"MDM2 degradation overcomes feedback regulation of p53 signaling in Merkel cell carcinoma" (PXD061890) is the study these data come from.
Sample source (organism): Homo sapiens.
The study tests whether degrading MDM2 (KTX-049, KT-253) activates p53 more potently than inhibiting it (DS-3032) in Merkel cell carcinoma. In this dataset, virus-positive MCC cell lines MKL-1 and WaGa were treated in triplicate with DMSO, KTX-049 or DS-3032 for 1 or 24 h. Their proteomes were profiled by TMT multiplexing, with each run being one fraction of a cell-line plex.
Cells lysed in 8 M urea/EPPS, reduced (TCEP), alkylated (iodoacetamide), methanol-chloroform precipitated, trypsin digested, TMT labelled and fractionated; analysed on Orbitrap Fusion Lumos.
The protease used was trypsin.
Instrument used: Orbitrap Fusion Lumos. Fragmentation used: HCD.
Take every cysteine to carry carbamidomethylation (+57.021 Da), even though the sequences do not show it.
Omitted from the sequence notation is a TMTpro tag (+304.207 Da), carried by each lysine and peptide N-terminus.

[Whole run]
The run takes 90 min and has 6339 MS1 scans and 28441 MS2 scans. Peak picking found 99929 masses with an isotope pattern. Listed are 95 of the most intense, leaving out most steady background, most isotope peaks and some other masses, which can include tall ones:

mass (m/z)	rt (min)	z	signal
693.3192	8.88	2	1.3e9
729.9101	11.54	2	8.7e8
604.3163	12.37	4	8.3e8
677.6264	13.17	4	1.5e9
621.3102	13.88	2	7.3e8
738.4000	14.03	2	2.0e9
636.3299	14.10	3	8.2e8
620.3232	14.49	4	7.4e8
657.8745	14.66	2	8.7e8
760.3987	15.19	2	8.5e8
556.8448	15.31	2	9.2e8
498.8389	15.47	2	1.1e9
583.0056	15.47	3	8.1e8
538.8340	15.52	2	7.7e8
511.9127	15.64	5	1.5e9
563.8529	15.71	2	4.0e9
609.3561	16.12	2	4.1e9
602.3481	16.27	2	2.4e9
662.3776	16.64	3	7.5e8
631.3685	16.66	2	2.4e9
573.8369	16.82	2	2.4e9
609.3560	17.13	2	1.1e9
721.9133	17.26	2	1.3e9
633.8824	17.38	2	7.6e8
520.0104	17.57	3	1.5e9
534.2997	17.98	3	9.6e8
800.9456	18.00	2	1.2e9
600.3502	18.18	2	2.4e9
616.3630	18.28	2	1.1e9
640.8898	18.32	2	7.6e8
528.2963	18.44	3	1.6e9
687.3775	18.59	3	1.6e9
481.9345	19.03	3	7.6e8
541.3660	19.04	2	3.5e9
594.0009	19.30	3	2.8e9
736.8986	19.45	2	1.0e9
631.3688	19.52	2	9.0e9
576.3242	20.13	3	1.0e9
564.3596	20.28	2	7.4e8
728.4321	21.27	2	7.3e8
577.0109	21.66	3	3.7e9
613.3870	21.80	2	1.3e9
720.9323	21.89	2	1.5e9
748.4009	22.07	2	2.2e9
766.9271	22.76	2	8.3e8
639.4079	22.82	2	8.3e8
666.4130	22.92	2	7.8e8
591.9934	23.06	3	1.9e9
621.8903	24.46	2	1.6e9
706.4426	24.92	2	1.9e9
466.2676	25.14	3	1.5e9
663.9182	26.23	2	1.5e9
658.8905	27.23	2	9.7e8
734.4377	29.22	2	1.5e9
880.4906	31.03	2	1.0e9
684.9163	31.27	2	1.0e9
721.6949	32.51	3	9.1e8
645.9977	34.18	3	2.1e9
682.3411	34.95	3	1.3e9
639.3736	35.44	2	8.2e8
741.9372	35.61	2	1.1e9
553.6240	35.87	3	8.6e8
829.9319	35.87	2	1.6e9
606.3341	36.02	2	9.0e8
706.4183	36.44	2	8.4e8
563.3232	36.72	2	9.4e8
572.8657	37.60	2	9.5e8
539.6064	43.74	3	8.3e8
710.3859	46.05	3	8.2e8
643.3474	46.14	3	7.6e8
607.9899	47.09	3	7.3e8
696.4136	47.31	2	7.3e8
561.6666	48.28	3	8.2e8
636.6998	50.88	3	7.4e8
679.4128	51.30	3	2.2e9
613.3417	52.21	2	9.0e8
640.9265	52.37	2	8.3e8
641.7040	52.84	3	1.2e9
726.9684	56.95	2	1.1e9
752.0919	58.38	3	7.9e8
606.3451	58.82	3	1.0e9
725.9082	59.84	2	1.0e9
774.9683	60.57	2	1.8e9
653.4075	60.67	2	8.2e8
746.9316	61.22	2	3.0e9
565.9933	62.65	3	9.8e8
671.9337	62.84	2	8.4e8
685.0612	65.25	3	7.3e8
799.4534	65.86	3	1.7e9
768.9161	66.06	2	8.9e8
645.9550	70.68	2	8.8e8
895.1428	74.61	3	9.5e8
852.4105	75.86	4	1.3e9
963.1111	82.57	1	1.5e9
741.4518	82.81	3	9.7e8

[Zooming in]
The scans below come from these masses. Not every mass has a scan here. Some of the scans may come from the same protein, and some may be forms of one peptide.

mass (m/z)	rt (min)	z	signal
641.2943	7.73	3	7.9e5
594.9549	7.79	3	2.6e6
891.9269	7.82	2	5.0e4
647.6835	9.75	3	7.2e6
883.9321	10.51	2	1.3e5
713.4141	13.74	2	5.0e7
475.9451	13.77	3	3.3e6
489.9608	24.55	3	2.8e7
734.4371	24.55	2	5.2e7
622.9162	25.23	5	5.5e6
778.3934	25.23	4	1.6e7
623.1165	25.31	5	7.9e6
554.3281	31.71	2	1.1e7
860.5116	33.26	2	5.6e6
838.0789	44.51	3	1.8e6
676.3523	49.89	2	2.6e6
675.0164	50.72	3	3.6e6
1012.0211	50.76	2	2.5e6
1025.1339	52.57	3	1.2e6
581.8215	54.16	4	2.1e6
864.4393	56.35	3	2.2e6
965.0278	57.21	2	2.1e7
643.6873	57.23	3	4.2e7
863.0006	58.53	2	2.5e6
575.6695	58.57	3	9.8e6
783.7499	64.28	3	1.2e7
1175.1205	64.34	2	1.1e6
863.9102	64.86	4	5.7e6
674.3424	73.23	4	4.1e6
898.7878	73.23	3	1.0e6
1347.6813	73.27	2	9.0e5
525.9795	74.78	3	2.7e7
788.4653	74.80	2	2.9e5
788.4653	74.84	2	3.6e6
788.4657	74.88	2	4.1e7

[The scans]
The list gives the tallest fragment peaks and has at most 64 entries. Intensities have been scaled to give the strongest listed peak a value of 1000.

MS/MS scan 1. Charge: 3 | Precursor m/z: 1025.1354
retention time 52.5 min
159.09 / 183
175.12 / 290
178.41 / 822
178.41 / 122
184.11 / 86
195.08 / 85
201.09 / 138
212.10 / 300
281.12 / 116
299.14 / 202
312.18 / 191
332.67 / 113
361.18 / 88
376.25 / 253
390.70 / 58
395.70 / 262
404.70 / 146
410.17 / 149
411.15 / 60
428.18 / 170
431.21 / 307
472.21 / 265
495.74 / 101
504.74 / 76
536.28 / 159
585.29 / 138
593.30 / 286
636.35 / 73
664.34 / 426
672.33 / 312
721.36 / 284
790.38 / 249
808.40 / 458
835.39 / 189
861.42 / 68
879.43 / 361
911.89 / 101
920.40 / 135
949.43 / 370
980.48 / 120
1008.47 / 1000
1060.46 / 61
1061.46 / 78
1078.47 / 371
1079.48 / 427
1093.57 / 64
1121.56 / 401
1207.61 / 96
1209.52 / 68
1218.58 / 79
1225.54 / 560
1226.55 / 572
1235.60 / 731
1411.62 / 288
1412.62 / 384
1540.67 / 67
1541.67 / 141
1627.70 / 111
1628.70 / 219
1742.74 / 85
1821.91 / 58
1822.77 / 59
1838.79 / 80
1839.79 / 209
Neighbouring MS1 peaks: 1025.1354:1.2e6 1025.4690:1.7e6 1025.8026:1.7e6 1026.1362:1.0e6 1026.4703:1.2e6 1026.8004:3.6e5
Leading candidate: ACGAGSAELNPNSEWFENYSLCHR 0.99
From: Histone-lysine N-methyltransferase 2D (KMT2D, O14686)
Ion assignments:
* 175.12 = y1
* 312.18 = y2
* 472.21 = y3
* 585.29 = y4
* 672.33 = y5
* 835.39 = y6
* 949.43 = y7
* 1078.47 = y8
* 1225.54 = y9
* 1411.62 = y10
* 1540.67 = y11
* 1627.70 = y12
* 1838.79 = y14
* 376.25 = b1
* 536.28 = b2
* 593.30 = b3
* 664.34 = b4
* 721.36 = b5
* 808.40 = b6
* 879.43 = b7
* 1008.47 = b8
* 1121.56 = b9
* 1235.60 = b10
* 1060.46 = y8-H2O
* 790.38 = b6-H2O
* 861.42 = b7-H2O
* 1218.58 = b10-NH3
* 636.35 = a4
* 980.48 = a8
* 1093.57 = a9
* 1207.61 = a10
* 184.11 = internal-NP-CO
* 201.09 = internal-AE
* 212.10 = internal-NP
* 281.12 = internal-PNS-H2O
* 299.14 = internal-PNS
* 428.18 = internal-PNSE
* 159.09 = imm W
* 1061.46 = y8-H2O isotope
* 1079.48 = y8 isotope
* 1226.55 = y9 isotope
* 1412.62 = y10 isotope

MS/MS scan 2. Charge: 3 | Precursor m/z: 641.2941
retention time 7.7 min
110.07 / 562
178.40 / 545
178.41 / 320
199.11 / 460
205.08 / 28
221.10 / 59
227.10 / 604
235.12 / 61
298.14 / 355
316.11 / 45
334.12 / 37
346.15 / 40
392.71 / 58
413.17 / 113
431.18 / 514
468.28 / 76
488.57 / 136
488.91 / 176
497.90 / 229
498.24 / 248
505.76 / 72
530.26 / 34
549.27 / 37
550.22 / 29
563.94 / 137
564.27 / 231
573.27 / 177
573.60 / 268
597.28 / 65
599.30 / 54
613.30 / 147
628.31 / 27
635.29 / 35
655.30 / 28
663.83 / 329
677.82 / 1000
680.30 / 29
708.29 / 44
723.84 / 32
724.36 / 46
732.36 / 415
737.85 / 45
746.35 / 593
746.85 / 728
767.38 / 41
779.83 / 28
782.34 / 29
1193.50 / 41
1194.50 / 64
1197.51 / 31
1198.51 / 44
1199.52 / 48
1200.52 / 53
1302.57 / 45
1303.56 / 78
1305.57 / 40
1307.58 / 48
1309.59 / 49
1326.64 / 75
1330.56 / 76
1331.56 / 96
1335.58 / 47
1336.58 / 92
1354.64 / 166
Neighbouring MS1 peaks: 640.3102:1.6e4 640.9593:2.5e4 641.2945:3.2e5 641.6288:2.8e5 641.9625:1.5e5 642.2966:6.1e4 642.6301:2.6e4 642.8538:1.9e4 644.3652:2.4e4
Leading candidate: YCRPESQEHPEAD 0.99
From: Signal transducer and activator of transcription 3 (STAT3, P40763)
Ion assignments:
* 205.08 = y2
* 334.12 = y3
* 431.18 = y4
* 468.28 = b1
* 628.31 = b2
* 392.71 = b3 2+
* 505.76 = b5 2+
* 549.27 = b6 2+
* 613.30 = b7 2+
* 1354.64 = b8
* 677.82 = b8 2+
* 746.35 = b9 2+
* 316.11 = y3-H2O
* 413.17 = y4-H2O
* 550.22 = y5-H2O
* 767.38 = b3-NH3
* 737.85 = b9-NH3 2+
* 1326.64 = a8
* 635.29 = precursor-H2O 3+
* 298.14 = internal-PEA
* 708.29 = internal-PESQEH
* 110.07 = imm H
* 746.85 = b9 2+ isotope

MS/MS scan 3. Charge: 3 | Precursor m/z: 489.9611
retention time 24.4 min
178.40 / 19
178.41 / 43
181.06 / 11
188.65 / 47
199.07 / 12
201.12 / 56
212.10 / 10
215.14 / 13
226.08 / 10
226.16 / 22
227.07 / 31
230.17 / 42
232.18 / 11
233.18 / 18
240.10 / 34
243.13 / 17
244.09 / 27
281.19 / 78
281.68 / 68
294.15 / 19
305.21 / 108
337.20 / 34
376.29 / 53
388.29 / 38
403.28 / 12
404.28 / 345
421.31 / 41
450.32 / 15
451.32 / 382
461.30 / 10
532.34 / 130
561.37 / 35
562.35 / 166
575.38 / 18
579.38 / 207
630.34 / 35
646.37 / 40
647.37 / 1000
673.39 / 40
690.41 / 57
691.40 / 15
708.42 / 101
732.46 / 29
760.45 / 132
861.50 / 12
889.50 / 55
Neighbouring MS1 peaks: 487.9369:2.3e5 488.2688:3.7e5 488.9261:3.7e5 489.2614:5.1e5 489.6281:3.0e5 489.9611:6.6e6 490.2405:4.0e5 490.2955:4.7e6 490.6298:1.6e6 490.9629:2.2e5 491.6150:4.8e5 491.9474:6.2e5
Leading candidate: VQDLEQK 0.99
From: Signal transducer and activator of transcription 3 (STAT3, P40763)
Ion assignments:
* 451.32 = y1
* 226.16 = y1 2+
* 579.38 = y2
* 708.42 = y3
* 404.28 = b1
* 532.34 = b2
* 647.37 = b3
* 760.45 = b4
* 889.50 = b5
* 561.37 = y2-H2O
* 562.35 = y2-NH3
* 281.68 = y2-NH3 2+
* 690.41 = y3-H2O
* 691.40 = y3-NH3
* 630.34 = b3-NH3
* 376.29 = a1
* 732.46 = a4
* 861.50 = a5
* 215.14 = internal-LE-CO
* 243.13 = internal-LE
* 244.09 = internal-QD
* 305.21 = cleaved tag

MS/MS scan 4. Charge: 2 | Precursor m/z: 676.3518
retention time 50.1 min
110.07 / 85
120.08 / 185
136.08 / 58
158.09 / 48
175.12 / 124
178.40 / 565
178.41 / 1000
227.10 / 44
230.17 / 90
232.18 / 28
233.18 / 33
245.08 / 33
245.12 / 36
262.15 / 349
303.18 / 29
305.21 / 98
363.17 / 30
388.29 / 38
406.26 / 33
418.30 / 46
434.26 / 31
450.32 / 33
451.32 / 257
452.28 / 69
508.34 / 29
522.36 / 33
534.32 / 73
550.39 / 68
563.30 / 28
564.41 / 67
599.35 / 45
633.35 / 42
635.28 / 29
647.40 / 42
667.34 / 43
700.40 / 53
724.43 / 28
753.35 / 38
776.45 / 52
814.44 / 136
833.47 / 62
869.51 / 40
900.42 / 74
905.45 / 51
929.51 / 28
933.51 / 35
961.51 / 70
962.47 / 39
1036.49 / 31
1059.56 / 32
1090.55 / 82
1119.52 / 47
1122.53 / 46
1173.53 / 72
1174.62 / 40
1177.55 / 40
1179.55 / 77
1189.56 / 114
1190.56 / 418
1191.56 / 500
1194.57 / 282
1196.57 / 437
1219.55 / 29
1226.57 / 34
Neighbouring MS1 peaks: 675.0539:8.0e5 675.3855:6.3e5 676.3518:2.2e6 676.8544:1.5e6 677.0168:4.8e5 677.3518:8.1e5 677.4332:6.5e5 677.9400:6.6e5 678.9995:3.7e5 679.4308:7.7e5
Leading candidate: FFTNFESR 0.99
From: Pyridoxine-5'-phosphate oxidase (PNPO, Q9NVS9)
Ion assignments:
* 175.12 = y1
* 262.15 = y2
* 753.35 = y6
* 900.42 = y7
* 452.28 = b1
* 599.35 = b2
* 700.40 = b3
* 814.44 = b4
* 961.51 = b5
* 1090.55 = b6
* 158.09 = y1-NH3
* 245.12 = y2-NH3
* 635.28 = y5-NH3
* 933.51 = a5
* 667.34 = precursor-H2O 2+
* 363.17 = internal-FTN
* 120.08 = imm F
* 305.21 = cleaved tag

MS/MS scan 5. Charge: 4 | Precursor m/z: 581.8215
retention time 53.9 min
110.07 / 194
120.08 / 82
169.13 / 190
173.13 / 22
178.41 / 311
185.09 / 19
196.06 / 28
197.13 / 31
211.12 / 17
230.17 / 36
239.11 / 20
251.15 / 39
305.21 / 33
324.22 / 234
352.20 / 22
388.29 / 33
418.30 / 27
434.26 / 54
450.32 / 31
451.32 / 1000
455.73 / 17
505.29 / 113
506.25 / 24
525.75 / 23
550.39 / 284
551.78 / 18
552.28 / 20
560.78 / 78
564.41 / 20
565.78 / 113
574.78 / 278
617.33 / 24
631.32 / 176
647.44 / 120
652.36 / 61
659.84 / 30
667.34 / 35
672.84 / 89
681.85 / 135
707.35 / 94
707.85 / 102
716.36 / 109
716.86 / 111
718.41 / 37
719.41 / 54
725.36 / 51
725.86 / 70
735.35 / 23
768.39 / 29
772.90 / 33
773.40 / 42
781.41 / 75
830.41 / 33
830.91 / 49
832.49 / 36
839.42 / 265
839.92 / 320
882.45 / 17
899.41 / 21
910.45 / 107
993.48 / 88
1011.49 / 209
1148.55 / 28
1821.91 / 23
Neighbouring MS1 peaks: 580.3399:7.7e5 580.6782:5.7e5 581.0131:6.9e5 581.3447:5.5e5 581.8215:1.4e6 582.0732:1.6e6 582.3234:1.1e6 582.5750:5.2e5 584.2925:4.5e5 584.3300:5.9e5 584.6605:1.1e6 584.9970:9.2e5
Leading candidate: EAFEETHLTSLDPVK 0.99
From: Pyridoxine-5'-phosphate oxidase (PNPO, Q9NVS9)
Ion assignments:
* 451.32 = y1
* 550.39 = y2
* 647.44 = y3
* 324.22 = y3 2+
* 434.26 = b1
* 505.29 = b2
* 652.36 = b3
* 781.41 = b4
* 910.45 = b5
* 1011.49 = b6
* 1148.55 = b7
* 574.78 = b7 2+
* 631.32 = b8 2+
* 681.85 = b9 2+
* 725.36 = b10 2+
* 839.42 = b12 2+
* 993.48 = b6-H2O
* 565.78 = b7-H2O 2+
* 672.84 = b9-H2O 2+
* 716.36 = b10-H2O 2+
* 772.90 = b11-H2O 2+
* 830.41 = b12-H2O 2+
* 882.45 = a5
* 169.13 = internal-PV-CO
* 197.13 = internal-PV
* 211.12 = internal-TH-CO
* 239.11 = internal-TH
* 251.15 = internal-HL
* 352.20 = internal-THL
* 110.07 = imm H
* 120.08 = imm F
* 305.21 = cleaved tag
* 716.86 = b10-H2O 2+ isotope
* 725.86 = b10 2+ isotope
* 773.40 = b11-H2O 2+ isotope
* 830.91 = b12-H2O 2+ isotope
* 839.92 = b12 2+ isotope

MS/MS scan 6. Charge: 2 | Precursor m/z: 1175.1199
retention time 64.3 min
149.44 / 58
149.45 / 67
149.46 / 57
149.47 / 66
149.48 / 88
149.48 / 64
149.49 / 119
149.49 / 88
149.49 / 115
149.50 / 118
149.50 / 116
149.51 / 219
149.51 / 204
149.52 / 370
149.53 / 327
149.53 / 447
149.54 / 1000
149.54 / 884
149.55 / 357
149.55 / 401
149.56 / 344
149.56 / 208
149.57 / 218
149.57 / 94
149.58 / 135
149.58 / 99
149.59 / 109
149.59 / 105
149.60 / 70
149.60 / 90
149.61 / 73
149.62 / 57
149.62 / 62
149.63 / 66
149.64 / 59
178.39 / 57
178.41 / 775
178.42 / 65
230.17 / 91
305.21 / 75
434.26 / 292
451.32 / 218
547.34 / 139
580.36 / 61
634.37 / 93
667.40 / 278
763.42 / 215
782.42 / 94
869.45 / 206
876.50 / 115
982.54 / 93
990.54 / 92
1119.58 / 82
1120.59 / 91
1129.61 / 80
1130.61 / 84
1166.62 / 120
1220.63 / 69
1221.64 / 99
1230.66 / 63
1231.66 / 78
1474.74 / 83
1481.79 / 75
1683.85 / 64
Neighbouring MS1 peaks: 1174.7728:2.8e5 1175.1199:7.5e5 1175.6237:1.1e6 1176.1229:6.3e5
Leading candidate: EISELNETFLSDSEK 0.99
From: GRIP and coiled-coil domain-containing protein 2 (GCC2, Q8IWJ2)
Ion assignments:
* 451.32 = y1
* 580.36 = y2
* 667.40 = y3
* 782.42 = y4
* 869.45 = y5
* 982.54 = y6
* 1129.61 = y7
* 1230.66 = y8
* 434.26 = b1
* 547.34 = b2
* 634.37 = b3
* 763.42 = b4
* 876.50 = b5
* 990.54 = b6
* 1119.58 = b7
* 1220.63 = b8
* 1166.62 = precursor-NH3 2+
* 305.21 = cleaved tag
* 1120.59 = b7 isotope
* 1130.61 = y7 isotope
* 1221.64 = b8 isotope
* 1231.66 = y8 isotope

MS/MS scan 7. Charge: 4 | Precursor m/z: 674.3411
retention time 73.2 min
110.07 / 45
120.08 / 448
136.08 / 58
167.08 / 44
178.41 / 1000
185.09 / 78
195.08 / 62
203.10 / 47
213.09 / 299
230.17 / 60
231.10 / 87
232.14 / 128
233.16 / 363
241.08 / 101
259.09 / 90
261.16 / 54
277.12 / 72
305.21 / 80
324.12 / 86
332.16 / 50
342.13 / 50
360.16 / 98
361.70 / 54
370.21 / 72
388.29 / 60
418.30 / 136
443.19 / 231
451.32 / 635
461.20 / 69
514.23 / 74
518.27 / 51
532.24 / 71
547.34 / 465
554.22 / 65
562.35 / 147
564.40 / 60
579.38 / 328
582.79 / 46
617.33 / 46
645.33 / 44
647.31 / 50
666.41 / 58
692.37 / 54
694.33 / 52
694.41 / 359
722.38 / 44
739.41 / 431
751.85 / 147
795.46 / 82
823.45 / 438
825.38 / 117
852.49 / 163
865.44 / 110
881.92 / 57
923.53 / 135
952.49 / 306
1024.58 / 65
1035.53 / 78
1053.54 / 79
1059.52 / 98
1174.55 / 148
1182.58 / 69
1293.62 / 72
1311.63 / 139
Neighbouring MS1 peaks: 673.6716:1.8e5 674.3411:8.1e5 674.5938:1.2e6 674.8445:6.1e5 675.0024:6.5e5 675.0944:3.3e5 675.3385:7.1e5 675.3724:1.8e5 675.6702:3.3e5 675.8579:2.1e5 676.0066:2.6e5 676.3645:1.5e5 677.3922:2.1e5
Leading candidate: LEFEETEEPDFTALCQK 0.99
From: Retinoblastoma-associated protein (RB1, P06400)
Ion assignments:
* 451.32 = y1
* 579.38 = y2
* 739.41 = y3
* 370.21 = y3 2+
* 852.49 = y4
* 923.53 = y5
* 1024.58 = y6
* 692.37 = y9 2+
* 418.30 = b1
* 547.34 = b2
* 694.41 = b3
* 823.45 = b4
* 952.49 = b5
* 1053.54 = b6
* 1182.58 = b7
* 1311.63 = b8
* 562.35 = y2-NH3
* 722.38 = y3-NH3
* 361.70 = y3-NH3 2+
* 1035.53 = b6-H2O
* 1293.62 = b8-H2O
* 666.41 = a3
* 795.46 = a4
* 185.09 = internal-PD-CO
* 203.10 = internal-ET-CO
* 213.09 = internal-PD
* 231.10 = internal-ET
* 241.08 = internal-EE-H2O
* 259.09 = internal-EE
* 277.12 = internal-EF
* 324.12 = internal-EPD-H2O
* 342.13 = internal-EPD
* 360.16 = internal-PDF
* 461.20 = internal-PDFT
* 532.24 = internal-PDFTA
* 645.33 = internal-PDFTAL
* 120.08 = imm F
* 305.21 = cleaved tag

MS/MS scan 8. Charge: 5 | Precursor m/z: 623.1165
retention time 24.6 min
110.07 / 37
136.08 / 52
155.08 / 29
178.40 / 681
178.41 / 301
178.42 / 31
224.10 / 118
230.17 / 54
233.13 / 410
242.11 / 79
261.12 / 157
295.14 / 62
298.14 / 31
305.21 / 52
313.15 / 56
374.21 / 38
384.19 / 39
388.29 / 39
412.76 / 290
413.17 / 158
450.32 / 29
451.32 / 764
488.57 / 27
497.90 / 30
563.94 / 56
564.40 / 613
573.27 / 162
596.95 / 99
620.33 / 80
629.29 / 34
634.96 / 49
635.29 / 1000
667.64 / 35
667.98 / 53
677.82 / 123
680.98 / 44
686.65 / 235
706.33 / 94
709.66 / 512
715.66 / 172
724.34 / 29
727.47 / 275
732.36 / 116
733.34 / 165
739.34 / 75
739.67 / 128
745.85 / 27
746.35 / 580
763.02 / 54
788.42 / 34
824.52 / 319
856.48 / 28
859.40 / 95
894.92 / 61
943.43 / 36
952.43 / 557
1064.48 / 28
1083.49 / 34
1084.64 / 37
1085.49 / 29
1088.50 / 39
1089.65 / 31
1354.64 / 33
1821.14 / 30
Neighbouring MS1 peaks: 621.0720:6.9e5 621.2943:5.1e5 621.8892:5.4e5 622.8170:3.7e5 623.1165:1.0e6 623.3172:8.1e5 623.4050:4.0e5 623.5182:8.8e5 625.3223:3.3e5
Leading candidate: YCRPESQEHPEADPGSAAPYLK selected as M+1 0.99
From: Signal transducer and activator of transcription 3 (STAT3, P40763)
Ion assignments:
* 451.32 = y1
* 564.40 = y2
* 727.47 = y3
* 824.52 = y4
* 412.76 = y4 2+
* 1354.64 = b8
* 677.82 = b8 2+
* 746.35 = b9 2+
* 497.90 = b9 3+
* 859.40 = b11 2+
* 573.27 = b11 3+
* 894.92 = b12 2+
* 596.95 = b12 3+
* 952.43 = b13 2+
* 635.29 = b13 3+
* 667.64 = b14 3+
* 686.65 = b15 3+
* 715.66 = b16 3+
* 739.34 = b17 3+
* 763.02 = b18 3+
* 943.43 = b13-H2O 2+
* 1064.48 = b16-NH3 2+
* 155.08 = internal-PG
* 224.10 = internal-PGS-H2O
* 233.13 = internal-PY-CO
* 242.11 = internal-PGS
* 261.12 = internal-PY
* 298.14 = internal-PEA
* 313.15 = internal-PGSA
* 374.21 = internal-PYL
* 384.19 = internal-PGSAA
* 413.17 = internal-PEAD
* 110.07 = imm H
* 136.08 = imm Y
* 305.21 = cleaved tag
* 667.98 = b14 3+ isotope
* 739.67 = b17 3+ isotope

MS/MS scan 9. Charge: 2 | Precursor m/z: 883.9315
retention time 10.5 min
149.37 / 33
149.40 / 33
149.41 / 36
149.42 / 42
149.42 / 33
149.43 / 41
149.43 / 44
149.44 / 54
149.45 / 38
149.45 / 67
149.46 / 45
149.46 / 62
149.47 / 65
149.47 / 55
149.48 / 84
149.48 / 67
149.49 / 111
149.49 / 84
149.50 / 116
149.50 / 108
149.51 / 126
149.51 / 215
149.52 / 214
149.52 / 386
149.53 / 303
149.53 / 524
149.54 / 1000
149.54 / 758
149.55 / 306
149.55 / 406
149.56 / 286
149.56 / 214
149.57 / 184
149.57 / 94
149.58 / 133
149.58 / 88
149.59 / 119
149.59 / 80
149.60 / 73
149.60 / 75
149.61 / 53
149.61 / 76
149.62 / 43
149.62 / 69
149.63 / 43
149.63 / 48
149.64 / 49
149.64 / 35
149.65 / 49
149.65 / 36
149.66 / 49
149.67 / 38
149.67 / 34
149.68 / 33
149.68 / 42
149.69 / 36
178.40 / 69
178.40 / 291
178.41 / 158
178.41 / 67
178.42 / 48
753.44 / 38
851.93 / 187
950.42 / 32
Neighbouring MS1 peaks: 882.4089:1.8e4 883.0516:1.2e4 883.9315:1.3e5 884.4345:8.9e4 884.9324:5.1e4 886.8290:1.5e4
Leading candidate: M(ox)NDSMDTSNK 0.35; else MNDSM(ox)DTSNK 0.25
From: Retinoblastoma-associated protein (RB1, P06400), if the peptide is right
Ion assignments under the best match:
* 753.44 = y4
* 950.42 = b6-CH4SO
* 851.93 = precursor-CH4SO 2+

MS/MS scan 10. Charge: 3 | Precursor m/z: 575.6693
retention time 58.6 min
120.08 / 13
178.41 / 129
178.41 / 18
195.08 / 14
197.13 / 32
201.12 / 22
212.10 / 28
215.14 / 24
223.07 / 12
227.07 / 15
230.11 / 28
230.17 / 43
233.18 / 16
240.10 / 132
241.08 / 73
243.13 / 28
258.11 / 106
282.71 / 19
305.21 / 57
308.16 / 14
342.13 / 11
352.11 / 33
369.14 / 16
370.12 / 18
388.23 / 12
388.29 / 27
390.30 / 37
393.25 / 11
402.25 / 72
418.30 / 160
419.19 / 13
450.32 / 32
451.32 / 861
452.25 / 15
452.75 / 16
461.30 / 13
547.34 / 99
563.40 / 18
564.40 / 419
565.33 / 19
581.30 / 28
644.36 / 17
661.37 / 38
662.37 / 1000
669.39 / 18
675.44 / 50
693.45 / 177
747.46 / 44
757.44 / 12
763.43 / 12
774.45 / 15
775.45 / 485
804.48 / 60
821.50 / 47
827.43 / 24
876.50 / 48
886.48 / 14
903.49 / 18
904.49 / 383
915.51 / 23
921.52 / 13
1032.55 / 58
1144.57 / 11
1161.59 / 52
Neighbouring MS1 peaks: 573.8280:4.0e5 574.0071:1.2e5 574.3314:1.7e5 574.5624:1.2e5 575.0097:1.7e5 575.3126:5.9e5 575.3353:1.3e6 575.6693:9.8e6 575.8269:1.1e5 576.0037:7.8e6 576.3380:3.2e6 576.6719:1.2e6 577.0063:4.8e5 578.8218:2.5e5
Leading candidate: IEDLEQEIK 0.99
From: GRIP and coiled-coil domain-containing protein 2 (GCC2, Q8IWJ2)
Ion assignments:
* 451.32 = y1
* 564.40 = y2
* 282.71 = y2 2+
* 693.45 = y3
* 821.50 = y4
* 418.30 = b1
* 547.34 = b2
* 662.37 = b3
* 775.45 = b4
* 904.49 = b5
* 1032.55 = b6
* 1161.59 = b7
* 675.44 = y3-H2O
* 804.48 = y4-NH3
* 402.25 = y4-H2O 2+
* 644.36 = b3-H2O
* 757.44 = b4-H2O
* 886.48 = b5-H2O
* 1144.57 = b7-NH3
* 390.30 = a1
* 747.46 = a4
* 876.50 = a5
* 215.14 = internal-LE-CO
* 230.11 = internal-EQ-CO
* 240.10 = internal-EQ-H2O
* 243.13 = internal-LE
* 258.11 = internal-EQ
* 305.21 = cleaved tag

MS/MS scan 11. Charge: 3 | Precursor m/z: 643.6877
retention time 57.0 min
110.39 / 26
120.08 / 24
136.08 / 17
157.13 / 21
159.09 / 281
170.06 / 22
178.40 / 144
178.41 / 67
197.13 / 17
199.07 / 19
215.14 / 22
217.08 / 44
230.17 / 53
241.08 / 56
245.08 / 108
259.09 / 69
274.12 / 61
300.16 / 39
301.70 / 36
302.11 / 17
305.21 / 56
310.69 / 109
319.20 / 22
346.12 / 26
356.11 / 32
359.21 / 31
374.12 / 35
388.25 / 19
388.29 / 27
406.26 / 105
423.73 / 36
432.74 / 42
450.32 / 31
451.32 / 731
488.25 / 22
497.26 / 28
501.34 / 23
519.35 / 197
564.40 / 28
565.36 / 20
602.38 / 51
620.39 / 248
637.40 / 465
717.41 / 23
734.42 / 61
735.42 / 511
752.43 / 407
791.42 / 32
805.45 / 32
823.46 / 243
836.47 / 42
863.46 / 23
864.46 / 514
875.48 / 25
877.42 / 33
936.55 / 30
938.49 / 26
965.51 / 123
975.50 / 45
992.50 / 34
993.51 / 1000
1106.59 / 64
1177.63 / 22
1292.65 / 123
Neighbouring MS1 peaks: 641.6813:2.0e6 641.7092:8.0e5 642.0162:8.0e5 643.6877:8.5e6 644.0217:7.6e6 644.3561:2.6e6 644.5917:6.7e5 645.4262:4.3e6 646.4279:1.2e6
Leading candidate: TLTDEELADWK 0.99
From: Signal transducer and activator of transcription 3 (STAT3, P40763)
Ion assignments:
* 451.32 = y1
* 637.40 = y2
* 319.20 = y2 2+
* 752.43 = y3
* 823.46 = y4
* 936.55 = y5
* 406.26 = b1
* 519.35 = b2
* 620.39 = b3
* 735.42 = b4
* 864.46 = b5
* 993.51 = b6
* 1106.59 = b7
* 1177.63 = b8
* 1292.65 = b9
* 310.69 = y2-NH3 2+
* 734.42 = y3-H2O
* 805.45 = y4-H2O
* 501.34 = b2-H2O
* 602.38 = b3-H2O
* 717.41 = b4-H2O
* 975.50 = b6-H2O
* 836.47 = a5
* 965.51 = a6
* 197.13 = internal-LT-H2O
* 199.07 = internal-TD-H2O
* 215.14 = internal-LT
* 217.08 = internal-TD
* 241.08 = internal-EE-H2O
* 245.08 = internal-DE
* 259.09 = internal-EE
* 274.12 = internal-DW-CO
* 300.16 = internal-LAD
* 302.11 = internal-DW
* 346.12 = internal-TDE
* 356.11 = internal-DEE-H2O
* 374.12 = internal-DEE
* 159.09 = imm W
* 305.21 = cleaved tag

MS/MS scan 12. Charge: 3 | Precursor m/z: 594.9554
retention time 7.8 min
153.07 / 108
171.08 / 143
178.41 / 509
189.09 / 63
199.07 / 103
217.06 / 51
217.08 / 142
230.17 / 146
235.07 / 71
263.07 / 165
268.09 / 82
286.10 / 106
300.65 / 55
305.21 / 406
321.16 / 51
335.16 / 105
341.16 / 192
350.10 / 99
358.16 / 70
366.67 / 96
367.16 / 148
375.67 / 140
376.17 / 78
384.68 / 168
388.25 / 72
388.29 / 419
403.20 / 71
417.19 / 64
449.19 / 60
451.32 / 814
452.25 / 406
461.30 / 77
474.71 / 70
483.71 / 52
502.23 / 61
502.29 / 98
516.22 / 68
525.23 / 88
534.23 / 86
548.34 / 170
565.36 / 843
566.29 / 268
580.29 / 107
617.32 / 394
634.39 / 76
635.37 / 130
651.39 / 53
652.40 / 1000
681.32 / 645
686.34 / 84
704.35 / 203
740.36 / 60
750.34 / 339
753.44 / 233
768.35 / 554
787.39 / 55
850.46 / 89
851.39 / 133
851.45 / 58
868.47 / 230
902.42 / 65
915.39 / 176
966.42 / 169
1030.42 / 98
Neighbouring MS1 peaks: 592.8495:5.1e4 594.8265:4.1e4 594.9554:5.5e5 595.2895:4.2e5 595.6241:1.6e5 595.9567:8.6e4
Leading candidate: M(ox)NDSM(ox)DTSNK 0.99
From: Retinoblastoma-associated protein (RB1, P06400)
Ion assignments:
* 451.32 = y1
* 565.36 = y2
* 652.40 = y3
* 753.44 = y4
* 868.47 = y5
* 452.25 = b1
* 566.29 = b2
* 681.32 = b3
* 768.35 = b4
* 915.39 = b5
* 1030.42 = b6
* 548.34 = y2-NH3
* 634.39 = y3-H2O
* 635.37 = y3-NH3
* 850.46 = y5-H2O
* 851.45 = y5-NH3
* 502.29 = b2-CH4SO
* 617.32 = b3-CH4SO
* 704.35 = b4-CH4SO
* 750.34 = b4-H2O
* 851.39 = b5-CH4SO
* 966.42 = b6-CH4SO
* 740.36 = a4
* 171.08 = internal-TS-H2O
* 189.09 = internal-TS
* 199.07 = internal-DT-H2O
* 217.06 = internal-SM(ox)-H2O
* 217.08 = internal-DT
* 235.07 = internal-SM(ox)
* 263.07 = internal-M(ox)D
* 350.10 = internal-DSM(ox)
* 305.21 = cleaved tag

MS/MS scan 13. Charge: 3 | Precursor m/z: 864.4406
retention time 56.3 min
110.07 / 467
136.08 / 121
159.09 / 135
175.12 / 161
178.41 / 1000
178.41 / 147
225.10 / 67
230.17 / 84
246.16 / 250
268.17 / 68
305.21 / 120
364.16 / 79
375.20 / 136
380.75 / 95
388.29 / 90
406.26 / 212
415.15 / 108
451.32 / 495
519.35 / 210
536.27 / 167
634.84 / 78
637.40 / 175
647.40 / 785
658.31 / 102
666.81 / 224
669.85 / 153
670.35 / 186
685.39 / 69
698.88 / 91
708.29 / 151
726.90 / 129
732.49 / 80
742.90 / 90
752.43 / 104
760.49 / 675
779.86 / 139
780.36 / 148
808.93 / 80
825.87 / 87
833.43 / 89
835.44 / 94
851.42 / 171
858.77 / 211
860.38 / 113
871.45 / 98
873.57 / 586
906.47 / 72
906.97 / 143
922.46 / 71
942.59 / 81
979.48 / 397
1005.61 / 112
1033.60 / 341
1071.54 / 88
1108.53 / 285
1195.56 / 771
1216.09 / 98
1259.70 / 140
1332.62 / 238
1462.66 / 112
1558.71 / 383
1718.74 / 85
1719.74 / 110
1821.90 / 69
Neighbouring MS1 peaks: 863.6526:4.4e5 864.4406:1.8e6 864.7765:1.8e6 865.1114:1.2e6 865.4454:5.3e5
Leading candidate: TLQLLCPEHSEGAAYLEEAR 0.99
From: Histone-lysine N-methyltransferase 2D (KMT2D, O14686)
Ion assignments:
* 175.12 = y1
* 246.16 = y2
* 375.20 = y3
* 851.42 = y7
* 922.46 = y8
* 979.48 = y9
* 1108.53 = y10
* 1195.56 = y11
* 1332.62 = y12
* 666.81 = y12 2+
* 1558.71 = y14
* 779.86 = y14 2+
* 1718.74 = y15
* 406.26 = b1
* 519.35 = b2
* 647.40 = b3
* 760.49 = b4
* 873.57 = b5
* 1033.60 = b6
* 1259.70 = b8
* 698.88 = b9 2+
* 835.44 = b12 2+
* 906.47 = b14 2+
* 732.49 = a4
* 1005.61 = a6
* 858.77 = precursor-NH3 3+
* 225.10 = internal-HS
* 364.16 = internal-PEH
* 110.07 = imm H
* 136.08 = imm Y
* 305.21 = cleaved tag
* 780.36 = y14 2+ isotope
* 906.97 = b14 2+ isotope
* 1719.74 = y15 isotope

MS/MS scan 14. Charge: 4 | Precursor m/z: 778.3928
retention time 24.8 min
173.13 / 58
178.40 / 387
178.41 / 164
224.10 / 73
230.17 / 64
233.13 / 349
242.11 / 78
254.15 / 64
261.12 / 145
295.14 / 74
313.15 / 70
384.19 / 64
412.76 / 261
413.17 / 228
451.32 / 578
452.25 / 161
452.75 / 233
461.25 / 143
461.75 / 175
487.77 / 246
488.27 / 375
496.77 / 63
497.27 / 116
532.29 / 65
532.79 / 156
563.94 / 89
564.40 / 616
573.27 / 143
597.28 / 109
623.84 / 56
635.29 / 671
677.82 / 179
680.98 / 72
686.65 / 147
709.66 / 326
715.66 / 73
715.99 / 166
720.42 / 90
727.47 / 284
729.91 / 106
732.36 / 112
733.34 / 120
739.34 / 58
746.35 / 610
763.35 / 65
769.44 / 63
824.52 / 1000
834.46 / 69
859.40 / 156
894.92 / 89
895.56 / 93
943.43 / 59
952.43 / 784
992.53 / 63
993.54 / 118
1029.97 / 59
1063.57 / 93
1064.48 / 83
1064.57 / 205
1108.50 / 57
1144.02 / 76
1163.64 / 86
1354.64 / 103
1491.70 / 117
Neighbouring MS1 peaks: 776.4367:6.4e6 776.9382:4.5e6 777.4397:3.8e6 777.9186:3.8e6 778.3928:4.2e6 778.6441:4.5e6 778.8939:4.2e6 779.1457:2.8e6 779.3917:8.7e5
Against scan 2, the neutral mass is about 1188.68 Da heavier. Shared peaks include that scan's b8, b8 2+ and b9 2+.
Leading candidate: YCRPESQEHPEADPGSAAPYLK 0.99
From: Signal transducer and activator of transcription 3 (STAT3, P40763)
Ion assignments:
* 451.32 = y1
* 564.40 = y2
* 727.47 = y3
* 824.52 = y4
* 412.76 = y4 2+
* 895.56 = y5
* 1354.64 = b8
* 677.82 = b8 2+
* 1491.70 = b9
* 746.35 = b9 2+
* 859.40 = b11 2+
* 573.27 = b11 3+
* 894.92 = b12 2+
* 952.43 = b13 2+
* 635.29 = b13 3+
* 686.65 = b15 3+
* 715.66 = b16 3+
* 1108.50 = b17 2+
* 739.34 = b17 3+
* 1144.02 = b18 2+
* 943.43 = b13-H2O 2+
* 1064.48 = b16-NH3 2+
* 224.10 = internal-PGS-H2O
* 233.13 = internal-PY-CO
* 242.11 = internal-PGS
* 261.12 = internal-PY
* 313.15 = internal-PGSA
* 384.19 = internal-PGSAA
* 413.17 = internal-PEAD
* 715.99 = b16 3+ isotope

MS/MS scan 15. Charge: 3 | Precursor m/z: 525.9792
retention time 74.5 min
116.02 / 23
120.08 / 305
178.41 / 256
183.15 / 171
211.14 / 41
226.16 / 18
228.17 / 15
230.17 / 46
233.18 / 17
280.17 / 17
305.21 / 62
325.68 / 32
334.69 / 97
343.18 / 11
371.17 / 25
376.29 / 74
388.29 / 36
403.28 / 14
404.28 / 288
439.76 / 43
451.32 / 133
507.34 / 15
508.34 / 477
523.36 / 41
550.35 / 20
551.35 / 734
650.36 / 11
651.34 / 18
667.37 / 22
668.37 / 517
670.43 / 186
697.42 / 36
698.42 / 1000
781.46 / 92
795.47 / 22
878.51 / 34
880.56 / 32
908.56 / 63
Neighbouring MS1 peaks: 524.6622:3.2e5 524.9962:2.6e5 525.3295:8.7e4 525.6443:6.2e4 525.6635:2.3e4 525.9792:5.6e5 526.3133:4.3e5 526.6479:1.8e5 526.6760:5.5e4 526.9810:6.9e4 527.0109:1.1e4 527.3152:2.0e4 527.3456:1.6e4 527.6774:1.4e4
Leading candidate: VFFPLCGK 0.99
From: Thiopurine S-methyltransferase (TPMT, P51580)
Ion assignments:
* 451.32 = y1
* 226.16 = y1 2+
* 508.34 = y2
* 668.37 = y3
* 334.69 = y3 2+
* 781.46 = y4
* 878.51 = y5
* 439.76 = y5 2+
* 404.28 = b1
* 551.35 = b2
* 698.42 = b3
* 795.47 = b4
* 908.56 = b5
* 650.36 = y3-H2O
* 651.34 = y3-NH3
* 376.29 = a1
* 523.36 = a2
* 670.43 = a3
* 880.56 = a5
* 183.15 = internal-PL-CO
* 211.14 = internal-PL
* 371.17 = internal-PLC
* 120.08 = imm F
* 305.21 = cleaved tag

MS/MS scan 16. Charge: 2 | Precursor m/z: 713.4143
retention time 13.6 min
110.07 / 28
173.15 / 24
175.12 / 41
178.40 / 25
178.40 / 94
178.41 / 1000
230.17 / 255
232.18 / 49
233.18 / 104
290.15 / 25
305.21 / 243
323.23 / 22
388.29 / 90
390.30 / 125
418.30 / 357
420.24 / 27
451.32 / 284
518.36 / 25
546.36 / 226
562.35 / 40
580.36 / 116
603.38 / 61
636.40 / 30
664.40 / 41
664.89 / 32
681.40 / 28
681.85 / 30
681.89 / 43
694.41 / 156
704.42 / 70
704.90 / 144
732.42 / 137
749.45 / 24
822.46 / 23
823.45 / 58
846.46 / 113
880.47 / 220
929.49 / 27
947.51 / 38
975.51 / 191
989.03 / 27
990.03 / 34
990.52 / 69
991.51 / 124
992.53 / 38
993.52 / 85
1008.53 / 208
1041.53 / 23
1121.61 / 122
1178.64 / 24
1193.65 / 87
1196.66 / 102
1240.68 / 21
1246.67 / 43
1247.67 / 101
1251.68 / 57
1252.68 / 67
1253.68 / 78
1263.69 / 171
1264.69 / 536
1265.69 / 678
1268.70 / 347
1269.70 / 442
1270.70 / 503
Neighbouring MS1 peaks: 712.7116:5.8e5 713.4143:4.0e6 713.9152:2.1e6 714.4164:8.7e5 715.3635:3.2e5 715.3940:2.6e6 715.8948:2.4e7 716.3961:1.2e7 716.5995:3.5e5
Leading candidate: LQGENEK 0.99
From: GRIP and coiled-coil domain-containing protein 2 (GCC2, Q8IWJ2)
Ion assignments:
* 451.32 = y1
* 580.36 = y2
* 694.41 = y3
* 823.45 = y4
* 880.47 = y5
* 1008.53 = y6
* 418.30 = b1
* 546.36 = b2
* 603.38 = b3
* 732.42 = b4
* 846.46 = b5
* 975.51 = b6
* 562.35 = y2-H2O
* 990.52 = y6-H2O
* 991.51 = y6-NH3
* 390.30 = a1
* 518.36 = a2
* 947.51 = a6
* 704.90 = precursor-NH3 2+
* 305.21 = cleaved tag

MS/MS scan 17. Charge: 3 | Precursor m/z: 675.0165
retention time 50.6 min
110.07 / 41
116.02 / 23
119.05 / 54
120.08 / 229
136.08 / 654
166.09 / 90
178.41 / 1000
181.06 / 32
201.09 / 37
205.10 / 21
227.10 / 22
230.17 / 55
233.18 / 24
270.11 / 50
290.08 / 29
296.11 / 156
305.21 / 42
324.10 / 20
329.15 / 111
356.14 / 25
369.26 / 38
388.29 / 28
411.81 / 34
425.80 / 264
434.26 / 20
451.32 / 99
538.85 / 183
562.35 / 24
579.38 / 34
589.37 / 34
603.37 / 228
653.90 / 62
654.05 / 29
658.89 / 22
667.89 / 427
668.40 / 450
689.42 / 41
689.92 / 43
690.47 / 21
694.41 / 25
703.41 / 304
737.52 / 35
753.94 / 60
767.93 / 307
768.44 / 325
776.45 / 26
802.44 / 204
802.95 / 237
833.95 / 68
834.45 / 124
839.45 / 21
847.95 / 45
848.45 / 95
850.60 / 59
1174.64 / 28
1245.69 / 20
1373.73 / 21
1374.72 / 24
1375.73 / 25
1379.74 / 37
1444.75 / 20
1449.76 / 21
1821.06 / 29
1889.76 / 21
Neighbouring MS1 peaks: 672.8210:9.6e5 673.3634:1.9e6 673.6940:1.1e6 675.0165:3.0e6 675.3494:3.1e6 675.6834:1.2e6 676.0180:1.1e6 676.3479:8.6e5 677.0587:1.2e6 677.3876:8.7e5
Leading candidate: KLPEEEAECYF 0.99
From: Pyridoxine-5'-phosphate oxidase (PNPO, Q9NVS9)
Ion assignments:
* 166.09 = y1
* 329.15 = y2
* 737.52 = b1
* 369.26 = b1 2+
* 850.60 = b2
* 425.80 = b2 2+
* 538.85 = b4 2+
* 603.37 = b5 2+
* 667.89 = b6 2+
* 703.41 = b7 2+
* 767.93 = b8 2+
* 847.95 = b9 2+
* 658.89 = b6-H2O 2+
* 694.41 = b7-H2O 2+
* 201.09 = internal-EA
* 227.10 = internal-PE
* 290.08 = internal-EC
* 296.11 = internal-CY-CO
* 324.10 = internal-CY
* 356.14 = internal-PEE
* 120.08 = imm F
* 136.08 = imm Y
* 305.21 = cleaved tag
* 668.40 = b6 2+ isotope
* 768.44 = b8 2+ isotope

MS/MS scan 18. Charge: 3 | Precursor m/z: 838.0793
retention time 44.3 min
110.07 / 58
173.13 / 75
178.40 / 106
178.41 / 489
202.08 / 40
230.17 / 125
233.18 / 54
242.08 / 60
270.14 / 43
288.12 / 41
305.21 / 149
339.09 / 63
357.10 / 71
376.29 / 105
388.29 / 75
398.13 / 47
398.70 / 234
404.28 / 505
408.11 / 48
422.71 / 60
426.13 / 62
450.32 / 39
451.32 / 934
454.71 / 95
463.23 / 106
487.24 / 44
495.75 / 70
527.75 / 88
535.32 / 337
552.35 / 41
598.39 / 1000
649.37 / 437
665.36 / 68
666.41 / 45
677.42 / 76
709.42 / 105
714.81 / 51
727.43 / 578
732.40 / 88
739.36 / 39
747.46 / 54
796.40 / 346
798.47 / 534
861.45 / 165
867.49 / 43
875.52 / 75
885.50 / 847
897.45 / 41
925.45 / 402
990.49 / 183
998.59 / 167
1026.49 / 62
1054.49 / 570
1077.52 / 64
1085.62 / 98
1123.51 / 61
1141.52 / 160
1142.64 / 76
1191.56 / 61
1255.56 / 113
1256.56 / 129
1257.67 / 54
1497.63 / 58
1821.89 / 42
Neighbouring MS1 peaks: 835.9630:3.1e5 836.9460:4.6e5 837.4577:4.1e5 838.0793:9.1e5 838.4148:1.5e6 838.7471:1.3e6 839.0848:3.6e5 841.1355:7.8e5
Leading candidate: VM(ox)NMEESNN(deam)GSLSAEFK 0.60; else VMNM(ox)EESNNGSLSAEFK selected as M+1 0.25
From: Signal transducer and activator of transcription 3 (STAT3, P40763)
Ion assignments under the best match:
* 451.32 = y1
* 598.39 = y2
* 727.43 = y3
* 798.47 = y4
* 885.50 = y5
* 998.59 = y6
* 1085.62 = y7
* 1142.64 = y8
* 1257.67 = y9
* 404.28 = b1
* 665.36 = b3
* 796.40 = b4
* 925.45 = b5
* 1054.49 = b6
* 1141.52 = b7
* 1255.56 = b8
* 709.42 = y3-H2O
* 867.49 = y5-H2O
* 732.40 = b4-CH4SO
* 861.45 = b5-CH4SO
* 990.49 = b6-CH4SO
* 1077.52 = b7-CH4SO
* 1123.51 = b7-H2O
* 1191.56 = b8-CH4SO
* 1497.63 = b11-NH3
* 376.29 = a1
* 897.45 = a5
* 1026.49 = a6
* 202.08 = internal-SN
* 288.12 = internal-SAE
* 305.21 = cleaved tag
* 1256.56 = b8 isotope

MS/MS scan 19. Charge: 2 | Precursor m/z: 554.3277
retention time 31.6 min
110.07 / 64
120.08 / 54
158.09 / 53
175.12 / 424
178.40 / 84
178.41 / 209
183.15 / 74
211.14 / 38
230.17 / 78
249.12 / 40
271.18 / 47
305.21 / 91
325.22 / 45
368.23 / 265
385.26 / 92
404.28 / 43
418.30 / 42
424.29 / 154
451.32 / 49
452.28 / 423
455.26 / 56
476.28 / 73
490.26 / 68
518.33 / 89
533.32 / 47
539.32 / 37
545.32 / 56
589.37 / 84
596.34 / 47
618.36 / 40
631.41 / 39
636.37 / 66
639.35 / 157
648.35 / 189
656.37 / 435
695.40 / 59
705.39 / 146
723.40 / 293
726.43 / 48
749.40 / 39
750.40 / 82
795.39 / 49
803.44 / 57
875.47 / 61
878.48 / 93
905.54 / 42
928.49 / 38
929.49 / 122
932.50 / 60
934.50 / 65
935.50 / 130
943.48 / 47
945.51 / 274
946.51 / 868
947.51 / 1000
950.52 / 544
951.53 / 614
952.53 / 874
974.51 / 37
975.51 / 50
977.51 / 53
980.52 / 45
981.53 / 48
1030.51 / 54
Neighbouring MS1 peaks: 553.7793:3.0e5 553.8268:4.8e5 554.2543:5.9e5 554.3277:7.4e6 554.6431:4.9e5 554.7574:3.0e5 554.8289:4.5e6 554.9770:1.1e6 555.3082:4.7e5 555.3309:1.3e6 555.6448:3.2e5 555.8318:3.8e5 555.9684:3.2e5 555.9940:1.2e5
Leading candidate: FPSSPLR 0.90
From: Retinoblastoma-associated protein (RB1, P06400)
Ion assignments:
* 175.12 = y1
* 385.26 = y3
* 656.37 = y6
* 452.28 = b1
* 636.37 = b3
* 723.40 = b4
* 158.09 = y1-NH3
* 271.18 = y2-NH3
* 368.23 = y3-NH3
* 455.26 = y4-NH3
* 639.35 = y6-NH3
* 618.36 = b3-H2O
* 705.39 = b4-H2O
* 424.29 = a1
* 695.40 = a4
* 545.32 = precursor-H2O 2+
* 120.08 = imm F
* 305.21 = cleaved tag
Probable second peptide in the scan: VNLSGCHLTSLR, 3+, precursor 554.31. Ions: y4 476.28, b2 518.33, y5 589.37, b3 631.41, y6 726.43, y8 943.48, y9 1030.51

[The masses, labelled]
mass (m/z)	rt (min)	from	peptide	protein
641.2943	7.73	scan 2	YCRPESQEHPEAD	STAT3
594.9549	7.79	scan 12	M(ox)NDSM(ox)DTSNK	RB1
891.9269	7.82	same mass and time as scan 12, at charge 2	M(ox)NDSM(ox)DTSNK	RB1
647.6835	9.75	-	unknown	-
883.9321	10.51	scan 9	M(ox)NDSMDTSNK (only a guess)	RB1, if the peptide is right
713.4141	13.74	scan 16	LQGENEK	GCC2
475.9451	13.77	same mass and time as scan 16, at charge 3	LQGENEK	GCC2
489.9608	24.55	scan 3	VQDLEQK	STAT3
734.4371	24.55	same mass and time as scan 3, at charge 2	VQDLEQK	STAT3
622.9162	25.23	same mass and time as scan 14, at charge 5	YCRPESQEHPEADPGSAAPYLK	STAT3
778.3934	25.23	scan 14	YCRPESQEHPEADPGSAAPYLK	STAT3
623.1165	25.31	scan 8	YCRPESQEHPEADPGSAAPYLK selected as M+1	STAT3
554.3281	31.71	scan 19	FPSSPLR	RB1
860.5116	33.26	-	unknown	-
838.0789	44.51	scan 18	VM(ox)NMEESNN(deam)GSLSAEFK (modification uncertain)	STAT3
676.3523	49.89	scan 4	FFTNFESR	PNPO
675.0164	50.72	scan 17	KLPEEEAECYF	PNPO
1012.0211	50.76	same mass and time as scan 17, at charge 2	KLPEEEAECYF	PNPO
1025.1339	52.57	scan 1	ACGAGSAELNPNSEWFENYSLCHR	KMT2D
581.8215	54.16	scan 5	EAFEETHLTSLDPVK	PNPO
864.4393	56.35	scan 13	TLQLLCPEHSEGAAYLEEAR	KMT2D
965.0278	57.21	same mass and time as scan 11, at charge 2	TLTDEELADWK	STAT3
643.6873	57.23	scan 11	TLTDEELADWK	STAT3
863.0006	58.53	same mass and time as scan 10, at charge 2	IEDLEQEIK	GCC2
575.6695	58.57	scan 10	IEDLEQEIK	GCC2
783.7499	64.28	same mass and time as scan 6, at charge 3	EISELNETFLSDSEK	GCC2
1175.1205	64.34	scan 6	EISELNETFLSDSEK	GCC2
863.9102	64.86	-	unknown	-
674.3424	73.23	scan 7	LEFEETEEPDFTALCQK	RB1
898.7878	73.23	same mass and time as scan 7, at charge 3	LEFEETEEPDFTALCQK	RB1
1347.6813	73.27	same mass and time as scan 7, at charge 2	LEFEETEEPDFTALCQK	RB1
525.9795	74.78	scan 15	VFFPLCGK	TPMT
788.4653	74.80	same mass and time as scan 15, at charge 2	VFFPLCGK	TPMT
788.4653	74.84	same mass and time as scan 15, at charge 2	VFFPLCGK	TPMT
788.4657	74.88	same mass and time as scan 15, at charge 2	VFFPLCGK	TPMT

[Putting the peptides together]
- Scans 1 and 13: 2 peptides of Histone-lysine N-methyltransferase 2D (KMT2D, O14686). These scans cover residues 209-228 and 325-348 of its 5537 residues.
- Scans 2, 3, 8, 11, 14 and 18: 5 peptides of Signal transducer and activator of transcription 3 (STAT3, P40763). These scans cover residues 155-161, 234-244, 393-409 and 686-707 of its 770 residues.
- Scans 4, 5 and 17: 3 peptides of Pyridoxine-5'-phosphate oxidase (PNPO, Q9NVS9). These scans cover residues 46-60, 109-116 and 148-158 of its 261 residues.
- Scans 6, 10 and 16: 3 peptides of GRIP and coiled-coil domain-containing protein 2 (GCC2, Q8IWJ2). These scans cover residues 436-450, 540-546 and 1183-1191 of its 1684 residues.
- Scans 7, 12 and 19: 3 peptides of Retinoblastoma-associated protein (RB1, P06400). These scans cover residues 47-63, 792-798 and 916-925 of its 928 residues. Scan 9 may belong here too.